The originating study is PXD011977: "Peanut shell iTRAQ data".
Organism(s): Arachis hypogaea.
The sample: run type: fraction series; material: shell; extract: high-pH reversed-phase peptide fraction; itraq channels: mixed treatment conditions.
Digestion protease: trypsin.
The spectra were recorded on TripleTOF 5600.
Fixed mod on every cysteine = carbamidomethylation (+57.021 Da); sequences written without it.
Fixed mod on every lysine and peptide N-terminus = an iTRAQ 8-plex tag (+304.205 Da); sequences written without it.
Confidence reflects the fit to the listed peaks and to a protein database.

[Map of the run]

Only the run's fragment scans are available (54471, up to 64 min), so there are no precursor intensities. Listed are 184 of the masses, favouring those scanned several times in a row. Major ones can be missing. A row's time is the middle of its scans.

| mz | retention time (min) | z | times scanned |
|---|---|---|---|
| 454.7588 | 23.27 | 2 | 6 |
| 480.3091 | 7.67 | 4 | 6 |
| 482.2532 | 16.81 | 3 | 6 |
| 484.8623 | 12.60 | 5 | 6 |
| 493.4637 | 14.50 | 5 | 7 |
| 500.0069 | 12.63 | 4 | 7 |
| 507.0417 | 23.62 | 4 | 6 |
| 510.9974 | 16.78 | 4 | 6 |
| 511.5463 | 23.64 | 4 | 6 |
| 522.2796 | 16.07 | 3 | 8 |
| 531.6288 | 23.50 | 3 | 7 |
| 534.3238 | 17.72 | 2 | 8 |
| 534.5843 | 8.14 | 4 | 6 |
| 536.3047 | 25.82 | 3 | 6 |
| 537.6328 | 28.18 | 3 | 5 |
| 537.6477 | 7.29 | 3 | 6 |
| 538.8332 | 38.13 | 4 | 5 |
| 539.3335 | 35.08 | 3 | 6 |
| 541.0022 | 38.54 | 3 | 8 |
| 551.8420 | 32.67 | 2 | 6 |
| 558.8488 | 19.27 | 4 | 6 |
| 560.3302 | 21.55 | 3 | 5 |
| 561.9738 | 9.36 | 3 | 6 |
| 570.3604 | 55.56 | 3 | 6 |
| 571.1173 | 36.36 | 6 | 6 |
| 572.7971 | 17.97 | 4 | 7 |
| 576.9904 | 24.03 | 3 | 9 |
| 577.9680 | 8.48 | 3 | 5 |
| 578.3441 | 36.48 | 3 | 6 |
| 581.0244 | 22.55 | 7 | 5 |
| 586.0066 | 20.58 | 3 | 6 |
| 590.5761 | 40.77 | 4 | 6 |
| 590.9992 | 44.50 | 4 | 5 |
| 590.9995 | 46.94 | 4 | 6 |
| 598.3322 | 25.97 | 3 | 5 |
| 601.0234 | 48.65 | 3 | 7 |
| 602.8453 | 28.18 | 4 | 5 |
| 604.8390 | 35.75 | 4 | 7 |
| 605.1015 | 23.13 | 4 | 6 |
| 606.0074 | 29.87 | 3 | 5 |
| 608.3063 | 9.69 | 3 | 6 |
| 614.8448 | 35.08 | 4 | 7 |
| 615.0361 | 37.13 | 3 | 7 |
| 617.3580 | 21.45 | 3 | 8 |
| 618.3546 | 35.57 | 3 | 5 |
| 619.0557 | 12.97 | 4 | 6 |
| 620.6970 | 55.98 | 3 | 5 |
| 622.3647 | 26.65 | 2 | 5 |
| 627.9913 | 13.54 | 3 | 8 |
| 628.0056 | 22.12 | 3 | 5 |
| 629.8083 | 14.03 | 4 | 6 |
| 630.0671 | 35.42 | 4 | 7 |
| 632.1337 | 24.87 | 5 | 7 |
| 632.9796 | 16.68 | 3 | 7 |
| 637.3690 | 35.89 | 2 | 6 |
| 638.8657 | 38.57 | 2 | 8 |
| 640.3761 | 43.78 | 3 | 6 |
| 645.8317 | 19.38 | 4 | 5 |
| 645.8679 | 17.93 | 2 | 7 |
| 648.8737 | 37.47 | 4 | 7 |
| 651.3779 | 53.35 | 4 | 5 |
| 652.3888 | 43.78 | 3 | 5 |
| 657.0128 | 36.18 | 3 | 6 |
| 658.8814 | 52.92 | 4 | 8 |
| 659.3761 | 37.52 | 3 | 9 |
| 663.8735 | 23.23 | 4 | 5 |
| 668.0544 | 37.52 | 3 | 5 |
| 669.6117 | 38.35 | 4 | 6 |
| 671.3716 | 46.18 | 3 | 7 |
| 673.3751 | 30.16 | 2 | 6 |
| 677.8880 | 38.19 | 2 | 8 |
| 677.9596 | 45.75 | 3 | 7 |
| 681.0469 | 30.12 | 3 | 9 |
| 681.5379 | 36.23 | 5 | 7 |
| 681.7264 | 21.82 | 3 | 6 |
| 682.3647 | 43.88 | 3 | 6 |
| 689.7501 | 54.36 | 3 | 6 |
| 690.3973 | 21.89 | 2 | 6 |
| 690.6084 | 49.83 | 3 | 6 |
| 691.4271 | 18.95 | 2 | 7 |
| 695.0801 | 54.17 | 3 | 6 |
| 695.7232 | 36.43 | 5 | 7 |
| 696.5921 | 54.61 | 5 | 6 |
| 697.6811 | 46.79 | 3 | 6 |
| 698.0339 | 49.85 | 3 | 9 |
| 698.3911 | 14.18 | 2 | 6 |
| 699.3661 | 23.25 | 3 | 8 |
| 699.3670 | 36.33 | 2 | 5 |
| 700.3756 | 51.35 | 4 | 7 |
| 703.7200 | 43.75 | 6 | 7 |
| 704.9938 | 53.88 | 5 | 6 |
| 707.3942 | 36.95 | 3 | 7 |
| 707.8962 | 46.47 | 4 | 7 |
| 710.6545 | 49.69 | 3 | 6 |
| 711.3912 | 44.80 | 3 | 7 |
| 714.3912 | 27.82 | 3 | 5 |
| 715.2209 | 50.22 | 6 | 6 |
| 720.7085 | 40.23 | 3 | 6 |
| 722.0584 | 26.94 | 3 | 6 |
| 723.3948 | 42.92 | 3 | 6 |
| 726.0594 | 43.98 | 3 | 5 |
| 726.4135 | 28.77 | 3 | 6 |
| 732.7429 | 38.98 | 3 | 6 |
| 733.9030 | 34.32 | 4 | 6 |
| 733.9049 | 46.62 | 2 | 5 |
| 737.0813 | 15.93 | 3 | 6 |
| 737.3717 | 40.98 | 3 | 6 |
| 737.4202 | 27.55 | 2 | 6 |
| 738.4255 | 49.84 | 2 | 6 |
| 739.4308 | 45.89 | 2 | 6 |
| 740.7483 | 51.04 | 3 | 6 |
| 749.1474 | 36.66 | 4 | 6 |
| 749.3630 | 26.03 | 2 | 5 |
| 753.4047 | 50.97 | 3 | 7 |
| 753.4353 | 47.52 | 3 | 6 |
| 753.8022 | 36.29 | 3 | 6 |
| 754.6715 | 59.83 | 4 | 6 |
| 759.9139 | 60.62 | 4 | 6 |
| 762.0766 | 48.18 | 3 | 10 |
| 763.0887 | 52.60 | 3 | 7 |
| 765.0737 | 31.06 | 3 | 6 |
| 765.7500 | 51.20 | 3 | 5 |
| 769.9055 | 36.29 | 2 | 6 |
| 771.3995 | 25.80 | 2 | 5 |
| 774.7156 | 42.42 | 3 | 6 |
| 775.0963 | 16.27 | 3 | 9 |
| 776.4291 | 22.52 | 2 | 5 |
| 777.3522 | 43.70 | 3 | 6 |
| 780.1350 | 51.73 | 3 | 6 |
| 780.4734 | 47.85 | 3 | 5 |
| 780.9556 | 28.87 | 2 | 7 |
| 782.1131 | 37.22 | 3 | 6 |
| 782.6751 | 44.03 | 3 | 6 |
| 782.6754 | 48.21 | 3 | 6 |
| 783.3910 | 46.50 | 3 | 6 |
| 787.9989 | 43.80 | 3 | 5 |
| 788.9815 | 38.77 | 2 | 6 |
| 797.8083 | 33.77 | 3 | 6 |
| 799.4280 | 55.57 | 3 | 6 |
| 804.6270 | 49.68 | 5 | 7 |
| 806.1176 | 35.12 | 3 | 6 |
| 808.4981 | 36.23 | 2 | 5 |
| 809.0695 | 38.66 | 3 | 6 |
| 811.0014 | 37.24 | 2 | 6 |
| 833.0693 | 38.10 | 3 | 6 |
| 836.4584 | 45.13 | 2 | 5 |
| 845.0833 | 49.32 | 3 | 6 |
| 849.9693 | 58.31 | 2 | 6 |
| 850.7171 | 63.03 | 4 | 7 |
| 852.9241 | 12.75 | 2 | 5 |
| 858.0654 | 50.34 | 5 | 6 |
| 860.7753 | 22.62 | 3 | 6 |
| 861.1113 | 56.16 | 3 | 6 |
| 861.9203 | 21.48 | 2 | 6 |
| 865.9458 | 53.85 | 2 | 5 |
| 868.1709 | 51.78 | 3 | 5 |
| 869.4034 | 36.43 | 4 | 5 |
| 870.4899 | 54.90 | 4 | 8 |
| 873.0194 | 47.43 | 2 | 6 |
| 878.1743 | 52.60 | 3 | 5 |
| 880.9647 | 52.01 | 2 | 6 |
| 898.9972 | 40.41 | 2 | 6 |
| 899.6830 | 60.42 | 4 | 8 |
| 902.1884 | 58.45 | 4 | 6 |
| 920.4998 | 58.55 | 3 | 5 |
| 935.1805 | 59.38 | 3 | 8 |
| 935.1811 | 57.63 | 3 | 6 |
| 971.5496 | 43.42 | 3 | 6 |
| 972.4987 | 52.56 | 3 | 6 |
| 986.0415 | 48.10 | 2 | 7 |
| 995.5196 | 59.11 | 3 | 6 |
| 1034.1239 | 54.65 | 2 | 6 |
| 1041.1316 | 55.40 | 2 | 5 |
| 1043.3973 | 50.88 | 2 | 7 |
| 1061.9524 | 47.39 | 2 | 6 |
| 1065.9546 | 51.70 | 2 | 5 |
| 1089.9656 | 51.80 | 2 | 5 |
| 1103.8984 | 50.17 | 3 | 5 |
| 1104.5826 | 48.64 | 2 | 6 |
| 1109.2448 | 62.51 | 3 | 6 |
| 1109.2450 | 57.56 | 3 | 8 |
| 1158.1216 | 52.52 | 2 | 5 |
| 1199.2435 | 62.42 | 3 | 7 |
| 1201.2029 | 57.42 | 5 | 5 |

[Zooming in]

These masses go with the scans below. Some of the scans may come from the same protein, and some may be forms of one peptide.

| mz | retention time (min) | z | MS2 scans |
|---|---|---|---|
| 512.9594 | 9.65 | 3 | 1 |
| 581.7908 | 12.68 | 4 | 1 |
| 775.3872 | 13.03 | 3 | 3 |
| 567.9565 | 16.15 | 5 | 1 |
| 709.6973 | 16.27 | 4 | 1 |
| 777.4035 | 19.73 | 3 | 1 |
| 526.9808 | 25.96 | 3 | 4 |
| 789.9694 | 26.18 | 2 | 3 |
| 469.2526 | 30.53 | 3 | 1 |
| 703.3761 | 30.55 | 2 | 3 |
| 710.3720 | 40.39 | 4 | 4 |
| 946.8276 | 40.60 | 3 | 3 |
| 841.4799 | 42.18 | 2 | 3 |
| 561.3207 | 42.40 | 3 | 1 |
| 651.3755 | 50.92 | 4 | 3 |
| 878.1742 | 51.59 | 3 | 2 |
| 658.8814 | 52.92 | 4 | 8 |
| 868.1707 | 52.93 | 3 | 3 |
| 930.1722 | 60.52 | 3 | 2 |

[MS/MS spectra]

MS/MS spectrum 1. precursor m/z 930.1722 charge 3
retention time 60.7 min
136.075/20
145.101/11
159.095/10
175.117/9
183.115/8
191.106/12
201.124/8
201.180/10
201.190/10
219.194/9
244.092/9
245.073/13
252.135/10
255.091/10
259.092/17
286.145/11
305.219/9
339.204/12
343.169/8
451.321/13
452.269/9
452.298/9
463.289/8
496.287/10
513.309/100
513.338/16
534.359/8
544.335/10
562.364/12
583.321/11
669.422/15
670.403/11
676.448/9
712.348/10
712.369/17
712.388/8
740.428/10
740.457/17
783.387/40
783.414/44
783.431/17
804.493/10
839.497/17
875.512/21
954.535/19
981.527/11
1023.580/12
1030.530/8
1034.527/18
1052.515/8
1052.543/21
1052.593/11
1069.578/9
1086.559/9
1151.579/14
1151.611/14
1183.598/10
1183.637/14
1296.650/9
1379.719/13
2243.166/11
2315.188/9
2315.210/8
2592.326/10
Labelled peaks:
m/z 175.117: y1 +R
m/z 513.309: y4 +PLQ
m/z 740.428: y7 +AGV
m/z 839.497: y8 +V
m/z 954.535: y9 +D
m/z 1069.578: y10 +D
m/z 1183.598: y11 +N
m/z 583.321: b2 +FM
m/z 712.369: b3 +E
m/z 783.414: b4 +A
m/z 1052.543: b7 +PTA
m/z 1151.611: b8 +V
m/z 1379.719: b10 +ID
m/z 496.287: y4-NH3
m/z 1034.527: b7-H2O
m/z 339.204: internal PLQ
Best candidate: FMEAPTAVIDILNDDVAGVPLQR [confident, 99%]
From: RNase H type-1 domain-containing protein (Ahy_A10g051266, A0A445BC90)

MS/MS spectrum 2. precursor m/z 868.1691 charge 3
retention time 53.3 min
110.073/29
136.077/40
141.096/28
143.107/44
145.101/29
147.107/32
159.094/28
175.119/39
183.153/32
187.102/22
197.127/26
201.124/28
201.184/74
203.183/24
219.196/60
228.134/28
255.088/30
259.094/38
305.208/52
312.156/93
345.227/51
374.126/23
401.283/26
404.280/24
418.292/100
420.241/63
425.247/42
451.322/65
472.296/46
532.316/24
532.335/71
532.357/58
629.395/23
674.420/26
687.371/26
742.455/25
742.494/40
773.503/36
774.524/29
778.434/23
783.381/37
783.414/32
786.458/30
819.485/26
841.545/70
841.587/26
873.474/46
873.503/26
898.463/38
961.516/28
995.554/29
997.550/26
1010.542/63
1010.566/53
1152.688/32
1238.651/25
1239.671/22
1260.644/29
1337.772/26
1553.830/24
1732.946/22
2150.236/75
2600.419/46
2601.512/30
Labelled peaks:
m/z 175.119: y1 +R
m/z 345.227: y3 +VA
m/z 687.371: y6 +QVD
m/z 786.458: y7 +V
m/z 873.474: y8 +S
m/z 1010.542: y9 +H
m/z 1238.651: y11 +ID
m/z 783.414: y14++ +DLV
m/z 418.292: b1 +I
m/z 532.335: b2 +N
m/z 629.395: b3 +P
m/z 841.545: b5 +LV
m/z 1152.688: b8 +PVD
m/z 312.156: internal PVD
m/z 110.073: Imm-H
Best candidate: INPLVPVDLVIDHSVQVDVAR [confident, 99%]
From: Aconitate hydratase (Ahy_A03g015651, A0A445E1C3)

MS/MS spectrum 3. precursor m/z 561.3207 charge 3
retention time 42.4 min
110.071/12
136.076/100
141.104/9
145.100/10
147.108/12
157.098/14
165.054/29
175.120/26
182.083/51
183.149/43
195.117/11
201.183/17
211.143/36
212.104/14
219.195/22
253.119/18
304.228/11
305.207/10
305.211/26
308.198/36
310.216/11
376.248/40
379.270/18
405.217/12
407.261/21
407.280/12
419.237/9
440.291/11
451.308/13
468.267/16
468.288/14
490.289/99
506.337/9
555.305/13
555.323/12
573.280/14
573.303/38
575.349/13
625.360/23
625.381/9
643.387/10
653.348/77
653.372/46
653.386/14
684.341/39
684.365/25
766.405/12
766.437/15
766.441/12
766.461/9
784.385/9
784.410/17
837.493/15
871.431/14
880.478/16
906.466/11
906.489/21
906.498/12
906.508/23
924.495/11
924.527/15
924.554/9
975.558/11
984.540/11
Labelled peaks:
m/z 182.083: y1 +Y
m/z 253.119: y2 +A
m/z 376.248: b1 +A
m/z 490.289: b2 +N
m/z 653.348: b3 +Y
m/z 766.441: b4 +L
m/z 837.493: b5 +A
m/z 924.495: b6 +S
m/z 906.498: b6-H2O
m/z 625.360: a3
m/z 555.323: precursor-H2O+++
m/z 308.198: internal PPL
m/z 506.337: internal PPLVV
m/z 136.076: Imm-Y
m/z 305.211: whole tag
Best candidate: ANYLASPPLVVAY [confident, 99%]
From: Aconitate hydratase (Ahy_A03g015651, A0A445E1C3)

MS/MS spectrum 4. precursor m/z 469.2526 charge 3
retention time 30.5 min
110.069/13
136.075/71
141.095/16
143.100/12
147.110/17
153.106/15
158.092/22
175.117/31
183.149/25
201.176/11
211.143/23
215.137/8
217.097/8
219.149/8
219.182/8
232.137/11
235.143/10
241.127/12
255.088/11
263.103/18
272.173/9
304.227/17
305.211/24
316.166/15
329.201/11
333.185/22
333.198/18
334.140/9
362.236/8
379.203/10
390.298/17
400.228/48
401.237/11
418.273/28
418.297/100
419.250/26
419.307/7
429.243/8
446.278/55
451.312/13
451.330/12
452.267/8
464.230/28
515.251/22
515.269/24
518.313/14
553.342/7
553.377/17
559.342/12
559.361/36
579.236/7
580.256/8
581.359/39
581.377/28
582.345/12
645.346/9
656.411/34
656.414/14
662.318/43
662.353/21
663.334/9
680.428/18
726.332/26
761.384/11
Labelled peaks:
m/z 175.117: y1 +R
m/z 464.230: y4 +AAM[Oxidation]
m/z 726.332: y6 +FD
m/z 418.297: b1 +L
m/z 581.359: b2 +Y
m/z 680.428: b3 +V
m/z 158.092: y1-NH3
m/z 400.228: y4-CH4SO
m/z 390.298: a1
m/z 334.140: internal FDA
m/z 136.075: Imm-Y
m/z 305.211: whole tag
Best candidate: LYVFDAAM[Oxidation]R [confident, 98%]
From: Aconitate hydratase (Ahy_A03g015651, A0A445E1C3)

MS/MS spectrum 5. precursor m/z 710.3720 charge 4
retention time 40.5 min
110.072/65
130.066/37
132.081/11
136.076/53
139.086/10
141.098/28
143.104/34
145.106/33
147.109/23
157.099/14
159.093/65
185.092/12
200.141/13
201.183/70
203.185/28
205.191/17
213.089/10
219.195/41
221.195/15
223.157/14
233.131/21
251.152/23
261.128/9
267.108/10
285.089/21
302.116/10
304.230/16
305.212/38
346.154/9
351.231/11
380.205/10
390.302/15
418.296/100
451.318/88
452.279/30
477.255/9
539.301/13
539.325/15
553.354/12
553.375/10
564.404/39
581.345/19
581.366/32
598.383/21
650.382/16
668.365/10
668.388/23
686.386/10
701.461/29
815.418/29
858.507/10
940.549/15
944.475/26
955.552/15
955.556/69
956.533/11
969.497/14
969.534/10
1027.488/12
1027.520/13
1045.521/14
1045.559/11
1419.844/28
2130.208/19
Labelled peaks:
m/z 451.318: y1 +K
m/z 598.383: y2 +F
m/z 858.507: y4 +PY
m/z 955.556: y5 +P
m/z 418.296: b1 +L
m/z 581.366: b2 +Y
m/z 668.388: b3 +S
m/z 969.497: b5 +WD
m/z 650.382: b3-H2O
m/z 390.302: a1
m/z 553.375: a2
m/z 110.072: Imm-H
m/z 136.076: Imm-Y
m/z 159.093: Imm-W
m/z 305.212: whole tag
Best candidate: LYSWDPSSTYIHEPPYFK [fairly confident, 90%]
From: Aconitate hydratase (Ahy_A03g015651, A0A445E1C3)

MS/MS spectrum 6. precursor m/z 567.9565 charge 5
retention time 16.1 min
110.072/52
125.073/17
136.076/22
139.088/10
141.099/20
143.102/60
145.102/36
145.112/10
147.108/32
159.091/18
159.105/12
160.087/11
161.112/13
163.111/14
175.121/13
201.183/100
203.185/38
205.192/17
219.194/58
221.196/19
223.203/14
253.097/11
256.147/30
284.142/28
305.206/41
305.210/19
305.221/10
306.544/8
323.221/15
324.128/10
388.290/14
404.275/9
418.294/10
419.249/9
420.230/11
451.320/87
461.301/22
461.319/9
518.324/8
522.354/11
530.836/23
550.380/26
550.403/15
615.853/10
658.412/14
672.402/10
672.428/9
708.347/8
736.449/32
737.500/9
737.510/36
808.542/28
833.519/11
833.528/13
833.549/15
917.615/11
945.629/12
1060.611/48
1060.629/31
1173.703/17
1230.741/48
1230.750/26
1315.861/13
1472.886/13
Labelled peaks:
m/z 451.320: y1 +K
m/z 550.380: y2 +V
m/z 833.519: y4 +PW
m/z 737.510: b1 +K
m/z 808.542: b2 +A
m/z 1060.629: b4 +HD
m/z 1173.703: b5 +L
m/z 1230.741: b6 +G
m/z 672.428: b7++ +L
m/z 736.449: b8++ +Q
m/z 917.615: a3
m/z 324.128: internal AHD
m/z 110.072: Imm-H
m/z 159.091: Imm-W
m/z 305.210: whole tag
Best candidate: KAHDLGLQVKPWVK [confident, 99%]
From: a variant or close relative of Aconitate hydratase (Ahy_A03g015651, A0A445E1C3)

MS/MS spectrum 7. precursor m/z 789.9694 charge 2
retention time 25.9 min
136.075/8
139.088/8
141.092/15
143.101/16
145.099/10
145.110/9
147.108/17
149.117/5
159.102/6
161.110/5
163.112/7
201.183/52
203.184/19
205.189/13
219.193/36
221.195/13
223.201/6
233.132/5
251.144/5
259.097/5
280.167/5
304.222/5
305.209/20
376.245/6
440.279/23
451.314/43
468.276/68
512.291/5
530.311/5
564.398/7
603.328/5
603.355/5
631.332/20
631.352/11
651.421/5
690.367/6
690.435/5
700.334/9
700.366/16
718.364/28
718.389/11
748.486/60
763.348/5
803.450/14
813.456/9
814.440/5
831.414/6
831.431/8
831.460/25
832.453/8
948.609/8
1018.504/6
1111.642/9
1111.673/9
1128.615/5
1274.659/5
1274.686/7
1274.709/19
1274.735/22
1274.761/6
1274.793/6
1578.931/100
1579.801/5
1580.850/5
Labelled peaks:
m/z 451.314: y1 +K
m/z 564.398: y2 +L
m/z 748.486: y4 +PS
m/z 948.609: y6 +SL
m/z 1111.673: y7 +Y
m/z 468.276: b1 +Y
m/z 631.332: b2 +Y
m/z 718.364: b3 +S
m/z 831.460: b4 +L
m/z 1128.615: b7 +PSL
m/z 700.366: b3-H2O
m/z 813.456: b4-H2O
m/z 440.279: a1
m/z 603.355: a2
m/z 690.367: a3
m/z 1578.931: precursor
m/z 136.075: Imm-Y
m/z 305.209: whole tag
Best candidate: YYSLPSLK [confident, 99%]
From: a variant or close relative of Aconitate hydratase (Ahy_A03g015651, A0A445E1C3)

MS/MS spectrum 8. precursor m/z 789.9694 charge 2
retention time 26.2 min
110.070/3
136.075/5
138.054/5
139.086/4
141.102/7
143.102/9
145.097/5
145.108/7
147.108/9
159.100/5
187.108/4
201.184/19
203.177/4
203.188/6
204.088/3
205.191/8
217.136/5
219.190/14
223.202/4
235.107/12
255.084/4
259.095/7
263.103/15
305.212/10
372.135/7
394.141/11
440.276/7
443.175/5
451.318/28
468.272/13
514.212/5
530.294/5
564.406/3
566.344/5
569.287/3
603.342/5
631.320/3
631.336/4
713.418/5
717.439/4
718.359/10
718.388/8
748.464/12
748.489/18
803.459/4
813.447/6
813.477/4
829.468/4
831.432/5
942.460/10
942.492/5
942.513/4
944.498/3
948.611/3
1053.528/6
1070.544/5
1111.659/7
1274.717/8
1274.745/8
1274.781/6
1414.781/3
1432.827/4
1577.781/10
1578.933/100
The same precursor as scan 7 and at about the same time. Recurring here: that scan's b1, b2, b3, y1, y2, y4, y6 and y7.
Labelled peaks:
m/z 451.318: y1 +K
m/z 564.406: y2 +L
m/z 748.489: y4 +PS
m/z 948.611: y6 +SL
m/z 1111.659: y7 +Y
m/z 468.272: b1 +Y
m/z 631.336: b2 +Y
m/z 718.359: b3 +S
m/z 813.447: b4-H2O
m/z 440.276: a1
m/z 603.342: a2
m/z 1578.933: precursor
m/z 136.075: Imm-Y
m/z 305.212: whole tag
Best candidate: YYSLPSLK [confident, 99%]
From: a variant or close relative of Aconitate hydratase (Ahy_A03g015651, A0A445E1C3)

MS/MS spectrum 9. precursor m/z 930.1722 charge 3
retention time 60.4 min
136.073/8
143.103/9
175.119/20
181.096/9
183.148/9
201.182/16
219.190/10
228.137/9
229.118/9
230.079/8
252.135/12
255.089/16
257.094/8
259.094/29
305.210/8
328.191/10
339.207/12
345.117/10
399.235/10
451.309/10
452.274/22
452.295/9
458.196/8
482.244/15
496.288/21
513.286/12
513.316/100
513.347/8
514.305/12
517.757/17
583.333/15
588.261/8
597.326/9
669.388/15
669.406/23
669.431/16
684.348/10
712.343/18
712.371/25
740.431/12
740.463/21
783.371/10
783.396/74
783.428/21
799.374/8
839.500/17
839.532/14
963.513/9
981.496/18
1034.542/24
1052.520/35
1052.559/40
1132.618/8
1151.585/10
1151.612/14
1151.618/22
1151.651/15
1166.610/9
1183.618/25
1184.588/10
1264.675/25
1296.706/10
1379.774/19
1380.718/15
The same precursor as scan 1 and at about the same time. Shared peaks include that scan's b4, b7, b8, y1, y4, y7, y8 and y11.
Labelled peaks:
m/z 175.119: y1 +R
m/z 513.316: y4 +PLQ
m/z 669.406: y6 +GV
m/z 740.431: y7 +A
m/z 839.500: y8 +V
m/z 1183.618: y11 +NDD
m/z 1296.706: y12 +L
m/z 452.274: b1 +F
m/z 712.371: b3 +ME
m/z 783.396: b4 +A
m/z 981.496: b6 +PT
m/z 1052.520: b7 +A
m/z 1151.612: b8 +V
m/z 1264.675: b9 +I
m/z 399.235: y3-NH3
m/z 496.288: y4-NH3
m/z 1034.542: b7-H2O
m/z 229.118: internal ID
m/z 230.079: internal ND
m/z 597.326: internal PTAVID
m/z 305.210: whole tag
Best candidate: FMEAPTAVIDILNDDVAGVPLQR [confident, 99%]
From: RNase H type-1 domain-containing protein (Ahy_A10g051266, A0A445BC90)

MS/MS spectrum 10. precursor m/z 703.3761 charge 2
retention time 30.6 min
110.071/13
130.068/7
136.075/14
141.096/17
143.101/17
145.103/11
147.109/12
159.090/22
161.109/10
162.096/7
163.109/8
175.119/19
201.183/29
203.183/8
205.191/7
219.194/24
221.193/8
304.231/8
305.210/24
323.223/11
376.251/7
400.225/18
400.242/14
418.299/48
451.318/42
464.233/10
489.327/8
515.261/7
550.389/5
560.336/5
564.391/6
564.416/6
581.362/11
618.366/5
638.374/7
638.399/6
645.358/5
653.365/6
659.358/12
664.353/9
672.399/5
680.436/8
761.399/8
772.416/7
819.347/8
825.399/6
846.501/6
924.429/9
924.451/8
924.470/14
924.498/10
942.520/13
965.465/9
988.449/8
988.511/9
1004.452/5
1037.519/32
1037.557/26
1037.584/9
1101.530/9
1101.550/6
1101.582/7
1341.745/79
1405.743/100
Same neutral mass as scan 4, at another charge and at about the same time. Shared peaks include that scan's b1, b2, b3, y1 and y4.
Labelled peaks:
m/z 175.119: y1 +R
m/z 464.233: y4 +AAM[Oxidation]
m/z 825.399: y7 +VFD
m/z 988.449: y8 +Y
m/z 418.299: b1 +L
m/z 581.362: b2 +Y
m/z 680.436: b3 +V
m/z 942.520: b5 +FD
m/z 515.261: y5-CH4SO
m/z 761.399: y7-CH4SO
m/z 924.498: b5-H2O
m/z 1405.743: precursor
m/z 136.075: Imm-Y
Best candidate: LYVFDAAM[Oxidation]R [confident, 99%]
From: Aconitate hydratase (Ahy_A03g015651, A0A445E1C3)

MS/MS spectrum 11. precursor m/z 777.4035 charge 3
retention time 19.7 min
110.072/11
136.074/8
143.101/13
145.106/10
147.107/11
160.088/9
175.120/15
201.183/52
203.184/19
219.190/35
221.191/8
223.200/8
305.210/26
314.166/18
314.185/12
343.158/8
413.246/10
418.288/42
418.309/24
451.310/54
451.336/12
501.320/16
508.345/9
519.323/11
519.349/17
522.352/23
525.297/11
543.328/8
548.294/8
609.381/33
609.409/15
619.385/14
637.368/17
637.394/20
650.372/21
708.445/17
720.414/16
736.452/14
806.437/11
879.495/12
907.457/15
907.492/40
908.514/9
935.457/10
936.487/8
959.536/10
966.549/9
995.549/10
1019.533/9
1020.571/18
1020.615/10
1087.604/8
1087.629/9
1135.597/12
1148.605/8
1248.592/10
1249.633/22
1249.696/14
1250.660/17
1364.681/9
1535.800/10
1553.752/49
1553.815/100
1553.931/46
Labelled peaks: no assignments
Best candidate: no reliable match

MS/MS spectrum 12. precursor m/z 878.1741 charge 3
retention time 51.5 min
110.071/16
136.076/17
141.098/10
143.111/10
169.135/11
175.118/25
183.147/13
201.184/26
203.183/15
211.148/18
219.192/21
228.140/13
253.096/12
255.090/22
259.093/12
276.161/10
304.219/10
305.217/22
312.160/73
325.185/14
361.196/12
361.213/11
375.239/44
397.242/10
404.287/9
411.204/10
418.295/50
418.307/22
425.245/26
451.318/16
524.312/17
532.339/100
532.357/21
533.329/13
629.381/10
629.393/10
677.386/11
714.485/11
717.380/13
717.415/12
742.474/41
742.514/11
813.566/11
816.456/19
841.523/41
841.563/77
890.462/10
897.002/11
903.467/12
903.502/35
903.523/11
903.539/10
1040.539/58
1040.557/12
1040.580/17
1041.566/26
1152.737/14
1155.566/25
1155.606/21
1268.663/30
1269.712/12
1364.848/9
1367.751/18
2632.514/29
Labelled peaks:
m/z 175.118: y1 +R
m/z 276.161: y2 +T
m/z 375.239: y3 +V
m/z 717.380: y6 +QVD
m/z 816.456: y7 +V
m/z 903.502: y8 +S
m/z 1040.557: y9 +H
m/z 1155.566: y10 +D
m/z 1268.663: y11 +I
m/z 1367.751: y12 +V
m/z 418.295: b1 +I
m/z 532.339: b2 +N
m/z 629.393: b3 +P
m/z 742.474: b4 +L
m/z 1364.848: b10
m/z 714.485: a4
m/z 325.185: internal NPL
m/z 110.071: Imm-H
Best candidate: INPLVPVDLVIDHSVQVDVTR [confident, 99%]
From: a variant or close relative of Aconitate hydratase (Ahy_A03g015651, A0A445E1C3)

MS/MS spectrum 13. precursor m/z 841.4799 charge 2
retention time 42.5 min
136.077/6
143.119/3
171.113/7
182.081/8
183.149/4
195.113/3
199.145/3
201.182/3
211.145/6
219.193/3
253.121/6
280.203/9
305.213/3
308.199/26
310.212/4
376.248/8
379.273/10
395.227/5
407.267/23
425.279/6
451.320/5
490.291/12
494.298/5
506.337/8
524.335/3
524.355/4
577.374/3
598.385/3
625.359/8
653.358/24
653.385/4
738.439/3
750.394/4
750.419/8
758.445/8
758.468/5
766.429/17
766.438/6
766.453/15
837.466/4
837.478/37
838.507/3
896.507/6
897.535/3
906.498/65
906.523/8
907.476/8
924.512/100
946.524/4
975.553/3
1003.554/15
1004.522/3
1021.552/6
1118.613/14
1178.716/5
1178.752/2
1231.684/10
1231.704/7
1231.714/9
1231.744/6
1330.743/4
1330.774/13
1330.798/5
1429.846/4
The same neutral mass as scan 3, at another charge and at about the same time. Shared peaks include that scan's b1, b2, b3, b4, b5, b6, y1 and y2.
Labelled peaks:
m/z 182.081: y1 +Y
m/z 253.121: y2 +A
m/z 758.445: y7
m/z 376.248: b1 +A
m/z 490.291: b2 +N
m/z 653.358: b3 +Y
m/z 766.438: b4 +L
m/z 837.478: b5 +A
m/z 924.512: b6 +S
m/z 1021.552: b7 +P
m/z 1118.613: b8 +P
m/z 1231.704: b9 +L
m/z 1330.774: b10 +V
m/z 1429.846: b11 +V
m/z 906.498: b6-H2O
m/z 907.476: b6-NH3
m/z 1003.554: b7-H2O
m/z 1004.522: b7-NH3
m/z 625.359: a3
m/z 143.119: internal VA-CO
m/z 171.113: internal VA
m/z 183.149: internal PL-CO
m/z 195.113: internal PP
m/z 199.145: internal VV
m/z 211.145: internal PL
m/z 308.199: internal PPL
m/z 310.212: internal PLV
m/z 395.227: internal SPPL
m/z 407.267: internal PPLV
m/z 506.337: internal PPLVV
m/z 577.374: internal PPLVVA
m/z 136.077: Imm-Y
m/z 305.213: whole tag
Best candidate: ANYLASPPLVVAY [confident, 99%]
From: Aconitate hydratase (Ahy_A03g015651, A0A445E1C3)

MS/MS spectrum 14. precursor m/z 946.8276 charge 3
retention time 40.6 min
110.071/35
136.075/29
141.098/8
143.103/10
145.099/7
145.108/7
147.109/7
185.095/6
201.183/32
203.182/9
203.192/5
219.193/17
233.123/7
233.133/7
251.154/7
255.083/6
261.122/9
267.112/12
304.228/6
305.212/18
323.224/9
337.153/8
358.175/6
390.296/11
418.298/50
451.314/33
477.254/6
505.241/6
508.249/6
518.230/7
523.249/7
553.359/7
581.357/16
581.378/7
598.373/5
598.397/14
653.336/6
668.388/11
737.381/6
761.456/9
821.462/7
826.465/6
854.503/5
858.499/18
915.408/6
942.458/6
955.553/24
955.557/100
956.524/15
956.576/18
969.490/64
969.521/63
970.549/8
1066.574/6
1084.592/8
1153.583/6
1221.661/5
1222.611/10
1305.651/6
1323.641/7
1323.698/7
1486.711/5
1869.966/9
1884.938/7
Same neutral mass as scan 5, at another charge and at about the same time. Shared peaks include scan 5's b1, b2, b3, b5, y1, y2, y4 and y5.
Labelled peaks:
m/z 451.314: y1 +K
m/z 598.397: y2 +F
m/z 761.456: y3 +Y
m/z 858.499: y4 +P
m/z 955.557: y5 +P
m/z 1084.592: y6 +E
m/z 1221.661: y7 +H
m/z 1869.966: y13
m/z 418.298: b1 +L
m/z 581.357: b2 +Y
m/z 668.388: b3 +S
m/z 969.490: b5 +WD
m/z 1153.583: b7 +PS
m/z 942.458: b13++
m/z 1066.574: y6-H2O
m/z 1222.611: b8-H2O
m/z 1323.641: b9-H2O
m/z 1486.711: b10-H2O
m/z 390.296: a1
m/z 553.359: a2
m/z 261.122: internal PY
m/z 358.175: internal PPY
m/z 505.241: internal PPYF
m/z 110.071: Imm-H
m/z 136.075: Imm-Y
m/z 305.212: whole tag
Best candidate: LYSWDPSSTYIHEPPYFK [confident, 99%]
From: Aconitate hydratase (Ahy_A03g015651, A0A445E1C3)

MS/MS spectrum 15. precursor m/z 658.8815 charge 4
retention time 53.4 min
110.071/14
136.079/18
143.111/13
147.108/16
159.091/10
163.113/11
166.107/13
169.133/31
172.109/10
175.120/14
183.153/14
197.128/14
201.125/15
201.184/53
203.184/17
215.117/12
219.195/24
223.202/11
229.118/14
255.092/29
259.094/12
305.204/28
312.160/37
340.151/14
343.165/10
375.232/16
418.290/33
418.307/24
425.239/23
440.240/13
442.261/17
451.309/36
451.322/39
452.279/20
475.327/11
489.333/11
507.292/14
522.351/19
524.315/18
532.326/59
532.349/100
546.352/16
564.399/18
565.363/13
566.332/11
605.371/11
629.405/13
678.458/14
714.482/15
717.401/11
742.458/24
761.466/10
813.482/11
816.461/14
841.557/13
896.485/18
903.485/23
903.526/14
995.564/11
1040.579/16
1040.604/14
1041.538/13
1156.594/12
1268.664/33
The same neutral mass as scan 12, in a different charge state, but 2 min later. Recurring here: scan 12's b1, b2, b3, y1, y3, y7, y8 and y11.
Labelled peaks:
m/z 175.120: y1 +R
m/z 375.232: y3 +VT
m/z 717.401: y6 +QVD
m/z 816.461: y7 +V
m/z 903.485: y8 +S
m/z 1268.664: y11 +IDH
m/z 896.485: y16++
m/z 418.290: b1 +I
m/z 532.349: b2 +N
m/z 629.405: b3 +P
m/z 841.557: b5 +LV
m/z 343.165: internal QVD
m/z 425.239: internal PVDL
m/z 110.071: Imm-H
Best candidate: INPLVPVDLVIDHSVQVDVTR [confident, 99%]
From: a variant or close relative of Aconitate hydratase (Ahy_A03g015651, A0A445E1C3)

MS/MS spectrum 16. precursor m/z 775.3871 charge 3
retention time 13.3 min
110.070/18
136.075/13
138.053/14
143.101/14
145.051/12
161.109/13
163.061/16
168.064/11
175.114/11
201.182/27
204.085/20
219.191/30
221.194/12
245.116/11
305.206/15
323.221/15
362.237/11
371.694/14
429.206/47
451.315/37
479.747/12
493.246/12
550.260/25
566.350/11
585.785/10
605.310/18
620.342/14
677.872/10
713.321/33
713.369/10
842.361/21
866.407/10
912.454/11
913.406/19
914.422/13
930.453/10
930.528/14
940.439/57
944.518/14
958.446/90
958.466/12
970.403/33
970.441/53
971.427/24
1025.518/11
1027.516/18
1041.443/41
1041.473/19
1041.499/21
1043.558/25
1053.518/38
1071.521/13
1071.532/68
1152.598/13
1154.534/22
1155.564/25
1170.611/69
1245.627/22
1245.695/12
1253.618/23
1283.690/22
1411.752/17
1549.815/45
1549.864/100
Labelled peaks:
m/z 493.246: y5
m/z 550.260: y6 +G
m/z 713.321: y7 +Y
m/z 842.361: y8 +E
m/z 913.406: y9 +A
m/z 970.441: y10 +G
m/z 1041.473: y11 +A
m/z 1154.534: y12 +L
m/z 1253.618: y13 +V
m/z 605.310: b3 +NEG
m/z 371.694: b4++ +H
m/z 429.206: b5++ +D
m/z 958.446: b6 +T
m/z 1071.532: b7 +I
m/z 1170.611: b8 +V
m/z 1283.690: b9 +L
m/z 677.872: b10++ +A
m/z 1411.752: b11 +G
m/z 940.439: b6-H2O
m/z 1053.518: b7-H2O
m/z 1152.598: b8-H2O
m/z 110.070: Imm-H
m/z 136.075: Imm-Y
Best candidate: NEGHDTIVLAGAEYGSGSSR [confident, 99%]
From: a variant or close relative of Aconitate hydratase (Ahy_A03g015651, A0A445E1C3)

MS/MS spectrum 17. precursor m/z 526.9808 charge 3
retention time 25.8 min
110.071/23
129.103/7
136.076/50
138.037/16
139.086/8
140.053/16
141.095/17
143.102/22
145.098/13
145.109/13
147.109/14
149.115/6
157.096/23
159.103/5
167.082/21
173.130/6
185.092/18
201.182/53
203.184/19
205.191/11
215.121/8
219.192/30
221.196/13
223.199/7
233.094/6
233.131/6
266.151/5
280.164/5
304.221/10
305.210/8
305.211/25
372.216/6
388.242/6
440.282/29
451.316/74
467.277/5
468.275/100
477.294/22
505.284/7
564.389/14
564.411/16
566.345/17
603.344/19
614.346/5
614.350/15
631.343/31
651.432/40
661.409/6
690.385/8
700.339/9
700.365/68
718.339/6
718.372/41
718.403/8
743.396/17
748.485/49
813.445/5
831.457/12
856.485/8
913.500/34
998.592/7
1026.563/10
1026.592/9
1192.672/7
Same neutral mass as scan 7, in a different charge state and at about the same time. Recurring here: scan 7's b1, b2, b3, b4, y1, y2 and y4.
Labelled peaks:
m/z 451.316: y1 +K
m/z 564.411: y2 +L
m/z 651.432: y3 +S
m/z 748.485: y4 +P
m/z 468.275: b1 +Y
m/z 631.343: b2 +Y
m/z 718.372: b3 +S
m/z 831.457: b4 +L
m/z 700.365: b3-H2O
m/z 813.445: b4-H2O
m/z 440.282: a1
m/z 603.344: a2
m/z 690.385: a3
m/z 157.096: internal PS-CO
m/z 167.082: internal PS-H2O
m/z 185.092: internal PS
m/z 136.076: Imm-Y
m/z 305.211: whole tag
Best candidate: YYSLPSLK [confident, 99%]
From: a variant or close relative of Aconitate hydratase (Ahy_A03g015651, A0A445E1C3)

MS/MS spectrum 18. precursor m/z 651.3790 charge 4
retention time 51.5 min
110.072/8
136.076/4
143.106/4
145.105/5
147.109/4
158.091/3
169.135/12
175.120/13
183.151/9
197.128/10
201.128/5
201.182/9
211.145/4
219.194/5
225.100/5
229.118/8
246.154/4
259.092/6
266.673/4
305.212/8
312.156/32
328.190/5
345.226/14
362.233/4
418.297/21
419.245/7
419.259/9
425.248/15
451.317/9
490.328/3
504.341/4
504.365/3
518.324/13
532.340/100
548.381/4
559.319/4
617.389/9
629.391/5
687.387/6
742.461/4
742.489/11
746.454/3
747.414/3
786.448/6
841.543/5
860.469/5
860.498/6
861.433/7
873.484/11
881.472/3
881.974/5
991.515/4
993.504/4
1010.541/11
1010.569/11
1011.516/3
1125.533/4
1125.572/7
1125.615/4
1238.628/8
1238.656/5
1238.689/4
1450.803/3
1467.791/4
Same neutral mass as scan 2, at another charge, but 2 min earlier. The peaks in common include scan 2's b5, y1, y3, y6, y7, y8, y9 and y11.
Labelled peaks:
m/z 175.120: y1 +R
m/z 246.154: y2 +A
m/z 345.226: y3 +V
m/z 559.319: y5 +VD
m/z 687.387: y6 +Q
m/z 786.448: y7 +V
m/z 873.484: y8 +S
m/z 1010.541: y9 +H
m/z 1125.572: y10 +D
m/z 1238.656: y11 +I
m/z 1450.803: y13 +LV
m/z 881.472: y16++ +PVD
m/z 418.297: b1 +I
m/z 532.340: b2 +N
m/z 629.391: b3 +P
m/z 742.489: b4 +L
m/z 841.543: b5 +V
m/z 158.091: y1-NH3
m/z 993.504: y9-NH3
m/z 504.341: a2
m/z 169.135: internal VP-CO
m/z 183.151: internal PL-CO
m/z 197.128: internal VP
m/z 211.145: internal PL
m/z 225.100: internal HS
m/z 229.118: internal DL
m/z 312.156: internal PVD
m/z 328.190: internal VDL
m/z 110.072: Imm-H
m/z 305.212: whole tag
m/z 881.974: y16++ isotope
Best candidate: INPLVPVDLVIDHSVQVDVAR [confident, 99%]
From: Aconitate hydratase (Ahy_A03g015651, A0A445E1C3)

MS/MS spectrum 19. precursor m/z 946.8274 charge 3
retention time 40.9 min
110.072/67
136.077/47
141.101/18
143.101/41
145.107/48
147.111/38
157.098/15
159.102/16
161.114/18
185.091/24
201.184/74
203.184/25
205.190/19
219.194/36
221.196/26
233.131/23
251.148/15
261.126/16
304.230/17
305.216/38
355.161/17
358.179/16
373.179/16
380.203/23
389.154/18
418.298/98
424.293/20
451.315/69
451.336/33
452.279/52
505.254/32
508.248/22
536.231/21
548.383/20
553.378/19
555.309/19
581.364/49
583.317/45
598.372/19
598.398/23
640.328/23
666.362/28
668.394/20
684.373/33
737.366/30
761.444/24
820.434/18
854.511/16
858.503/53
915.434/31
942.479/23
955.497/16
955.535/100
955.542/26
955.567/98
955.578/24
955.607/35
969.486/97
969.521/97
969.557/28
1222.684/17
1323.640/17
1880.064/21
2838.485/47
The same precursor as scan 14 and at about the same time. The peaks in common include that scan's b2, b3, b5, y1, y2, y3, y4 and y5.
Labelled peaks:
m/z 451.315: y1 +K
m/z 598.398: y2 +F
m/z 761.444: y3 +Y
m/z 858.503: y4 +P
m/z 955.567: y5 +P
m/z 418.298: b1 +L
m/z 581.364: b2 +Y
m/z 668.394: b3 +S
m/z 969.486: b5 +WD
m/z 1323.640: b9-H2O
m/z 358.179: internal PPY
m/z 110.072: Imm-H
m/z 136.077: Imm-Y
m/z 305.216: whole tag
Best candidate: LYSWDPSSTYIHEPPYFK [confident, 99%]
From: Aconitate hydratase (Ahy_A03g015651, A0A445E1C3)

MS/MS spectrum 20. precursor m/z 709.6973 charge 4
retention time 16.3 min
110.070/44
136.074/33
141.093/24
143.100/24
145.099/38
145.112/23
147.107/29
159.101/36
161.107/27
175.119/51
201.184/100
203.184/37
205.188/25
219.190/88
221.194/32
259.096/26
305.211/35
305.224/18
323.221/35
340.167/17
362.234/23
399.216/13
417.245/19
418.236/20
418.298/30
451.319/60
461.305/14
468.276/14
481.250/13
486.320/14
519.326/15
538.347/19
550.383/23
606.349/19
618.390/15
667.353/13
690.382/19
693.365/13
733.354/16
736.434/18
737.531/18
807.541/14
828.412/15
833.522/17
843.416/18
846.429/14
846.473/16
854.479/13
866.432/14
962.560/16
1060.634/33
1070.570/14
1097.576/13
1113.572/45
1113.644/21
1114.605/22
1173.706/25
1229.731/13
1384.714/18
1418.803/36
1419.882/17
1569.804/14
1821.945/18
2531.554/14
The same neutral mass as scan 6, at another charge and at about the same time. Recurring here: that scan's b4, b5, b8++, y1, y2 and y4.
Labelled peaks:
m/z 451.319: y1 +K
m/z 550.383: y2 +V
m/z 833.522: y4 +PW
m/z 1060.634: b4
m/z 1173.706: b5 +L
m/z 736.434: b8++ +GLQ
m/z 110.070: Imm-H
m/z 305.211: whole tag
Best candidate: KAHDLGLQVKPWVK [fairly confident, 90%]
From: a variant or close relative of Aconitate hydratase (Ahy_A03g015651, A0A445E1C3)

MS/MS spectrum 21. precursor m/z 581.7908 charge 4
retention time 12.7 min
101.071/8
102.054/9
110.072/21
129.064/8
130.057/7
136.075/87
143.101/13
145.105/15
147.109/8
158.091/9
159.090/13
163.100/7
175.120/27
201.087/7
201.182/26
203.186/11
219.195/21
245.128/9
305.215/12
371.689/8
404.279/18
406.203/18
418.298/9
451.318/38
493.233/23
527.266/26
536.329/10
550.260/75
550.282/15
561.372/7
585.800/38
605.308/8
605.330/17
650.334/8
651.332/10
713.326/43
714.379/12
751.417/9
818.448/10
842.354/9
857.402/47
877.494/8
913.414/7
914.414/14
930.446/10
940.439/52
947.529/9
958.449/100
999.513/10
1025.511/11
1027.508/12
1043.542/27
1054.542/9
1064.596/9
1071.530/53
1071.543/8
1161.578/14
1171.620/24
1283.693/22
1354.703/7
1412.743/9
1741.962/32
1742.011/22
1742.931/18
Same neutral mass as scan 16, at another charge. Recurring here: scan 16's b6, b7, b9, y5, y6, y7, y8 and y9.
Labelled peaks:
m/z 175.120: y1 +R
m/z 406.203: y4 +GSS
m/z 493.233: y5 +S
m/z 550.260: y6 +G
m/z 713.326: y7 +Y
m/z 842.354: y8 +E
m/z 913.414: y9 +A
m/z 605.330: b3 +NEG
m/z 371.689: b4++ +H
m/z 857.402: b5 +D
m/z 958.449: b6 +T
m/z 1071.543: b7 +I
m/z 585.800: b8++ +V
m/z 1283.693: b9 +L
m/z 1354.703: b10 +A
m/z 158.091: y1-NH3
m/z 245.128: y2-NH3
m/z 940.439: b6-H2O
m/z 527.266: b7-H2O++
m/z 1043.542: a7
m/z 101.071: internal AG-CO
m/z 129.064: internal AG
m/z 201.087: internal AE
m/z 102.054: Imm-E
m/z 110.072: Imm-H
m/z 136.075: Imm-Y
Best candidate: NEGHDTIVLAGAEYGSGSSR [confident, 99%]
From: a variant or close relative of Aconitate hydratase (Ahy_A03g015651, A0A445E1C3)

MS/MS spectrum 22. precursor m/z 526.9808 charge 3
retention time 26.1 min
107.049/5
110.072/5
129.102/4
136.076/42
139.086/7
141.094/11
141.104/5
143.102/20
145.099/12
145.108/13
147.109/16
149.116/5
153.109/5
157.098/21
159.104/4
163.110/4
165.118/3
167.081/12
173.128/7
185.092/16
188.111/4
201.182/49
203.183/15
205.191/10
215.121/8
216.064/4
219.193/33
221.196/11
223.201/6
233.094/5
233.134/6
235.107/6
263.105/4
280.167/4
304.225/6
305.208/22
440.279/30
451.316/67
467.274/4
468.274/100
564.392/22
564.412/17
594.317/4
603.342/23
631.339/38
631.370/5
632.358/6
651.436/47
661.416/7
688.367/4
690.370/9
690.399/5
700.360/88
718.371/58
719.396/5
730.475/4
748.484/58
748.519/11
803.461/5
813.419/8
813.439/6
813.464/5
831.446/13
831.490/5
Same precursor as scan 17 and at about the same time. Shared peaks include that scan's b1, b2, b3, b4, y1, y3 and y4.
Labelled peaks:
m/z 451.316: y1 +K
m/z 651.436: y3 +SL
m/z 748.484: y4 +P
m/z 468.274: b1 +Y
m/z 631.339: b2 +Y
m/z 718.371: b3 +S
m/z 831.446: b4 +L
m/z 730.475: y4-H2O
m/z 700.360: b3-H2O
m/z 813.439: b4-H2O
m/z 440.279: a1
m/z 603.342: a2
m/z 690.370: a3
m/z 803.461: a4
m/z 157.098: internal PS-CO
m/z 167.081: internal PS-H2O
m/z 185.092: internal PS
m/z 136.076: Imm-Y
Best candidate: YYSLPSLK [confident, 99%]
From: a variant or close relative of Aconitate hydratase (Ahy_A03g015651, A0A445E1C3)

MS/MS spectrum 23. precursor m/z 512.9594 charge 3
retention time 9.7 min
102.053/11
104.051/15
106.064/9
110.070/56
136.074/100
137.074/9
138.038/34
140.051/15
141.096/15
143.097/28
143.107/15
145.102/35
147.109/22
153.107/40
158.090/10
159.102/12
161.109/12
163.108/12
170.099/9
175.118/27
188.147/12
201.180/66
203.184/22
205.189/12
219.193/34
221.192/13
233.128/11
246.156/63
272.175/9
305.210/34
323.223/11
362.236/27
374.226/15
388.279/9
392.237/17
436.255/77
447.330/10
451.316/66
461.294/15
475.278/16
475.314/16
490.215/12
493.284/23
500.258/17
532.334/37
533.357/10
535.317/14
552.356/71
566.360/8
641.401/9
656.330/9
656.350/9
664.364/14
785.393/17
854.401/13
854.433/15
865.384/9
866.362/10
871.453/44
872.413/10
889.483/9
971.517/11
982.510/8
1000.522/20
Labelled peaks:
m/z 451.316: y1 +K
m/z 552.356: y2 +T
m/z 392.237: b1 +S
m/z 493.284: b2 +T
m/z 656.350: b3 +Y
m/z 785.393: b4 +E
m/z 872.413: b5 +S
m/z 475.278: b2-H2O
m/z 854.433: b5-H2O
m/z 102.053: Imm-E
m/z 136.074: Imm-Y
m/z 305.210: whole tag
Best candidate: STYESITK [confident, 98%]
From: Aconitate hydratase (Ahy_A03g015651, A0A445E1C3)

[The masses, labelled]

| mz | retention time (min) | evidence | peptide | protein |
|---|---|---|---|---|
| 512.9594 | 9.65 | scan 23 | STYESITK | Aconitate hydratase (A0A445E1C3) |
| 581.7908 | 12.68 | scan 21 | NEGHDTIVLAGAEYGSGSSR | a variant or close relative of Aconitate hydratase (A0A445E1C3) |
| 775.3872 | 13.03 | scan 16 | NEGHDTIVLAGAEYGSGSSR | a variant or close relative of Aconitate hydratase (A0A445E1C3) |
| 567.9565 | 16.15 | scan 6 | KAHDLGLQVKPWVK | a variant or close relative of Aconitate hydratase (A0A445E1C3) |
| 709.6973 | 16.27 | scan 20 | KAHDLGLQVKPWVK | a variant or close relative of Aconitate hydratase (A0A445E1C3) |
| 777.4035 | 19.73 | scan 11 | unassigned | - |
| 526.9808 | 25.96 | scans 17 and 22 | YYSLPSLK | a variant or close relative of Aconitate hydratase (A0A445E1C3) |
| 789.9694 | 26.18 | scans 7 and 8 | YYSLPSLK | a variant or close relative of Aconitate hydratase (A0A445E1C3) |
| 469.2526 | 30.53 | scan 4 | LYVFDAAM[Oxidation]R | Aconitate hydratase (A0A445E1C3) |
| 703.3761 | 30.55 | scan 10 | LYVFDAAM[Oxidation]R | Aconitate hydratase (A0A445E1C3) |
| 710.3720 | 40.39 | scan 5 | LYSWDPSSTYIHEPPYFK | Aconitate hydratase (A0A445E1C3) |
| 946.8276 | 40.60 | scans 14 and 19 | LYSWDPSSTYIHEPPYFK | Aconitate hydratase (A0A445E1C3) |
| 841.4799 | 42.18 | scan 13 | ANYLASPPLVVAY | Aconitate hydratase (A0A445E1C3) |
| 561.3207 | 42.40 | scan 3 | ANYLASPPLVVAY | Aconitate hydratase (A0A445E1C3) |
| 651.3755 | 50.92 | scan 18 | INPLVPVDLVIDHSVQVDVAR | Aconitate hydratase (A0A445E1C3) |
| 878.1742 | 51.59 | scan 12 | INPLVPVDLVIDHSVQVDVTR | a variant or close relative of Aconitate hydratase (A0A445E1C3) |
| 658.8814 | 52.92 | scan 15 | INPLVPVDLVIDHSVQVDVTR | a variant or close relative of Aconitate hydratase (A0A445E1C3) |
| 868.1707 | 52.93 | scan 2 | INPLVPVDLVIDHSVQVDVAR | Aconitate hydratase (A0A445E1C3) |
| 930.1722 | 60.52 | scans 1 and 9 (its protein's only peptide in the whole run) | FMEAPTAVIDILNDDVAGVPLQR | RNase H type-1 domain-containing protein (A0A445BC90) (rests on one peptide) |

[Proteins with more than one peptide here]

- Scans 2, 3, 4, 5, 6, 7, 8, 10, 12, 13, 14, 15, 16, 17, 18, 19, 20, 21, 22 and 23: 9 peptides of Aconitate hydratase (Ahy_A03g015651, A0A445E1C3) or of its close relatives.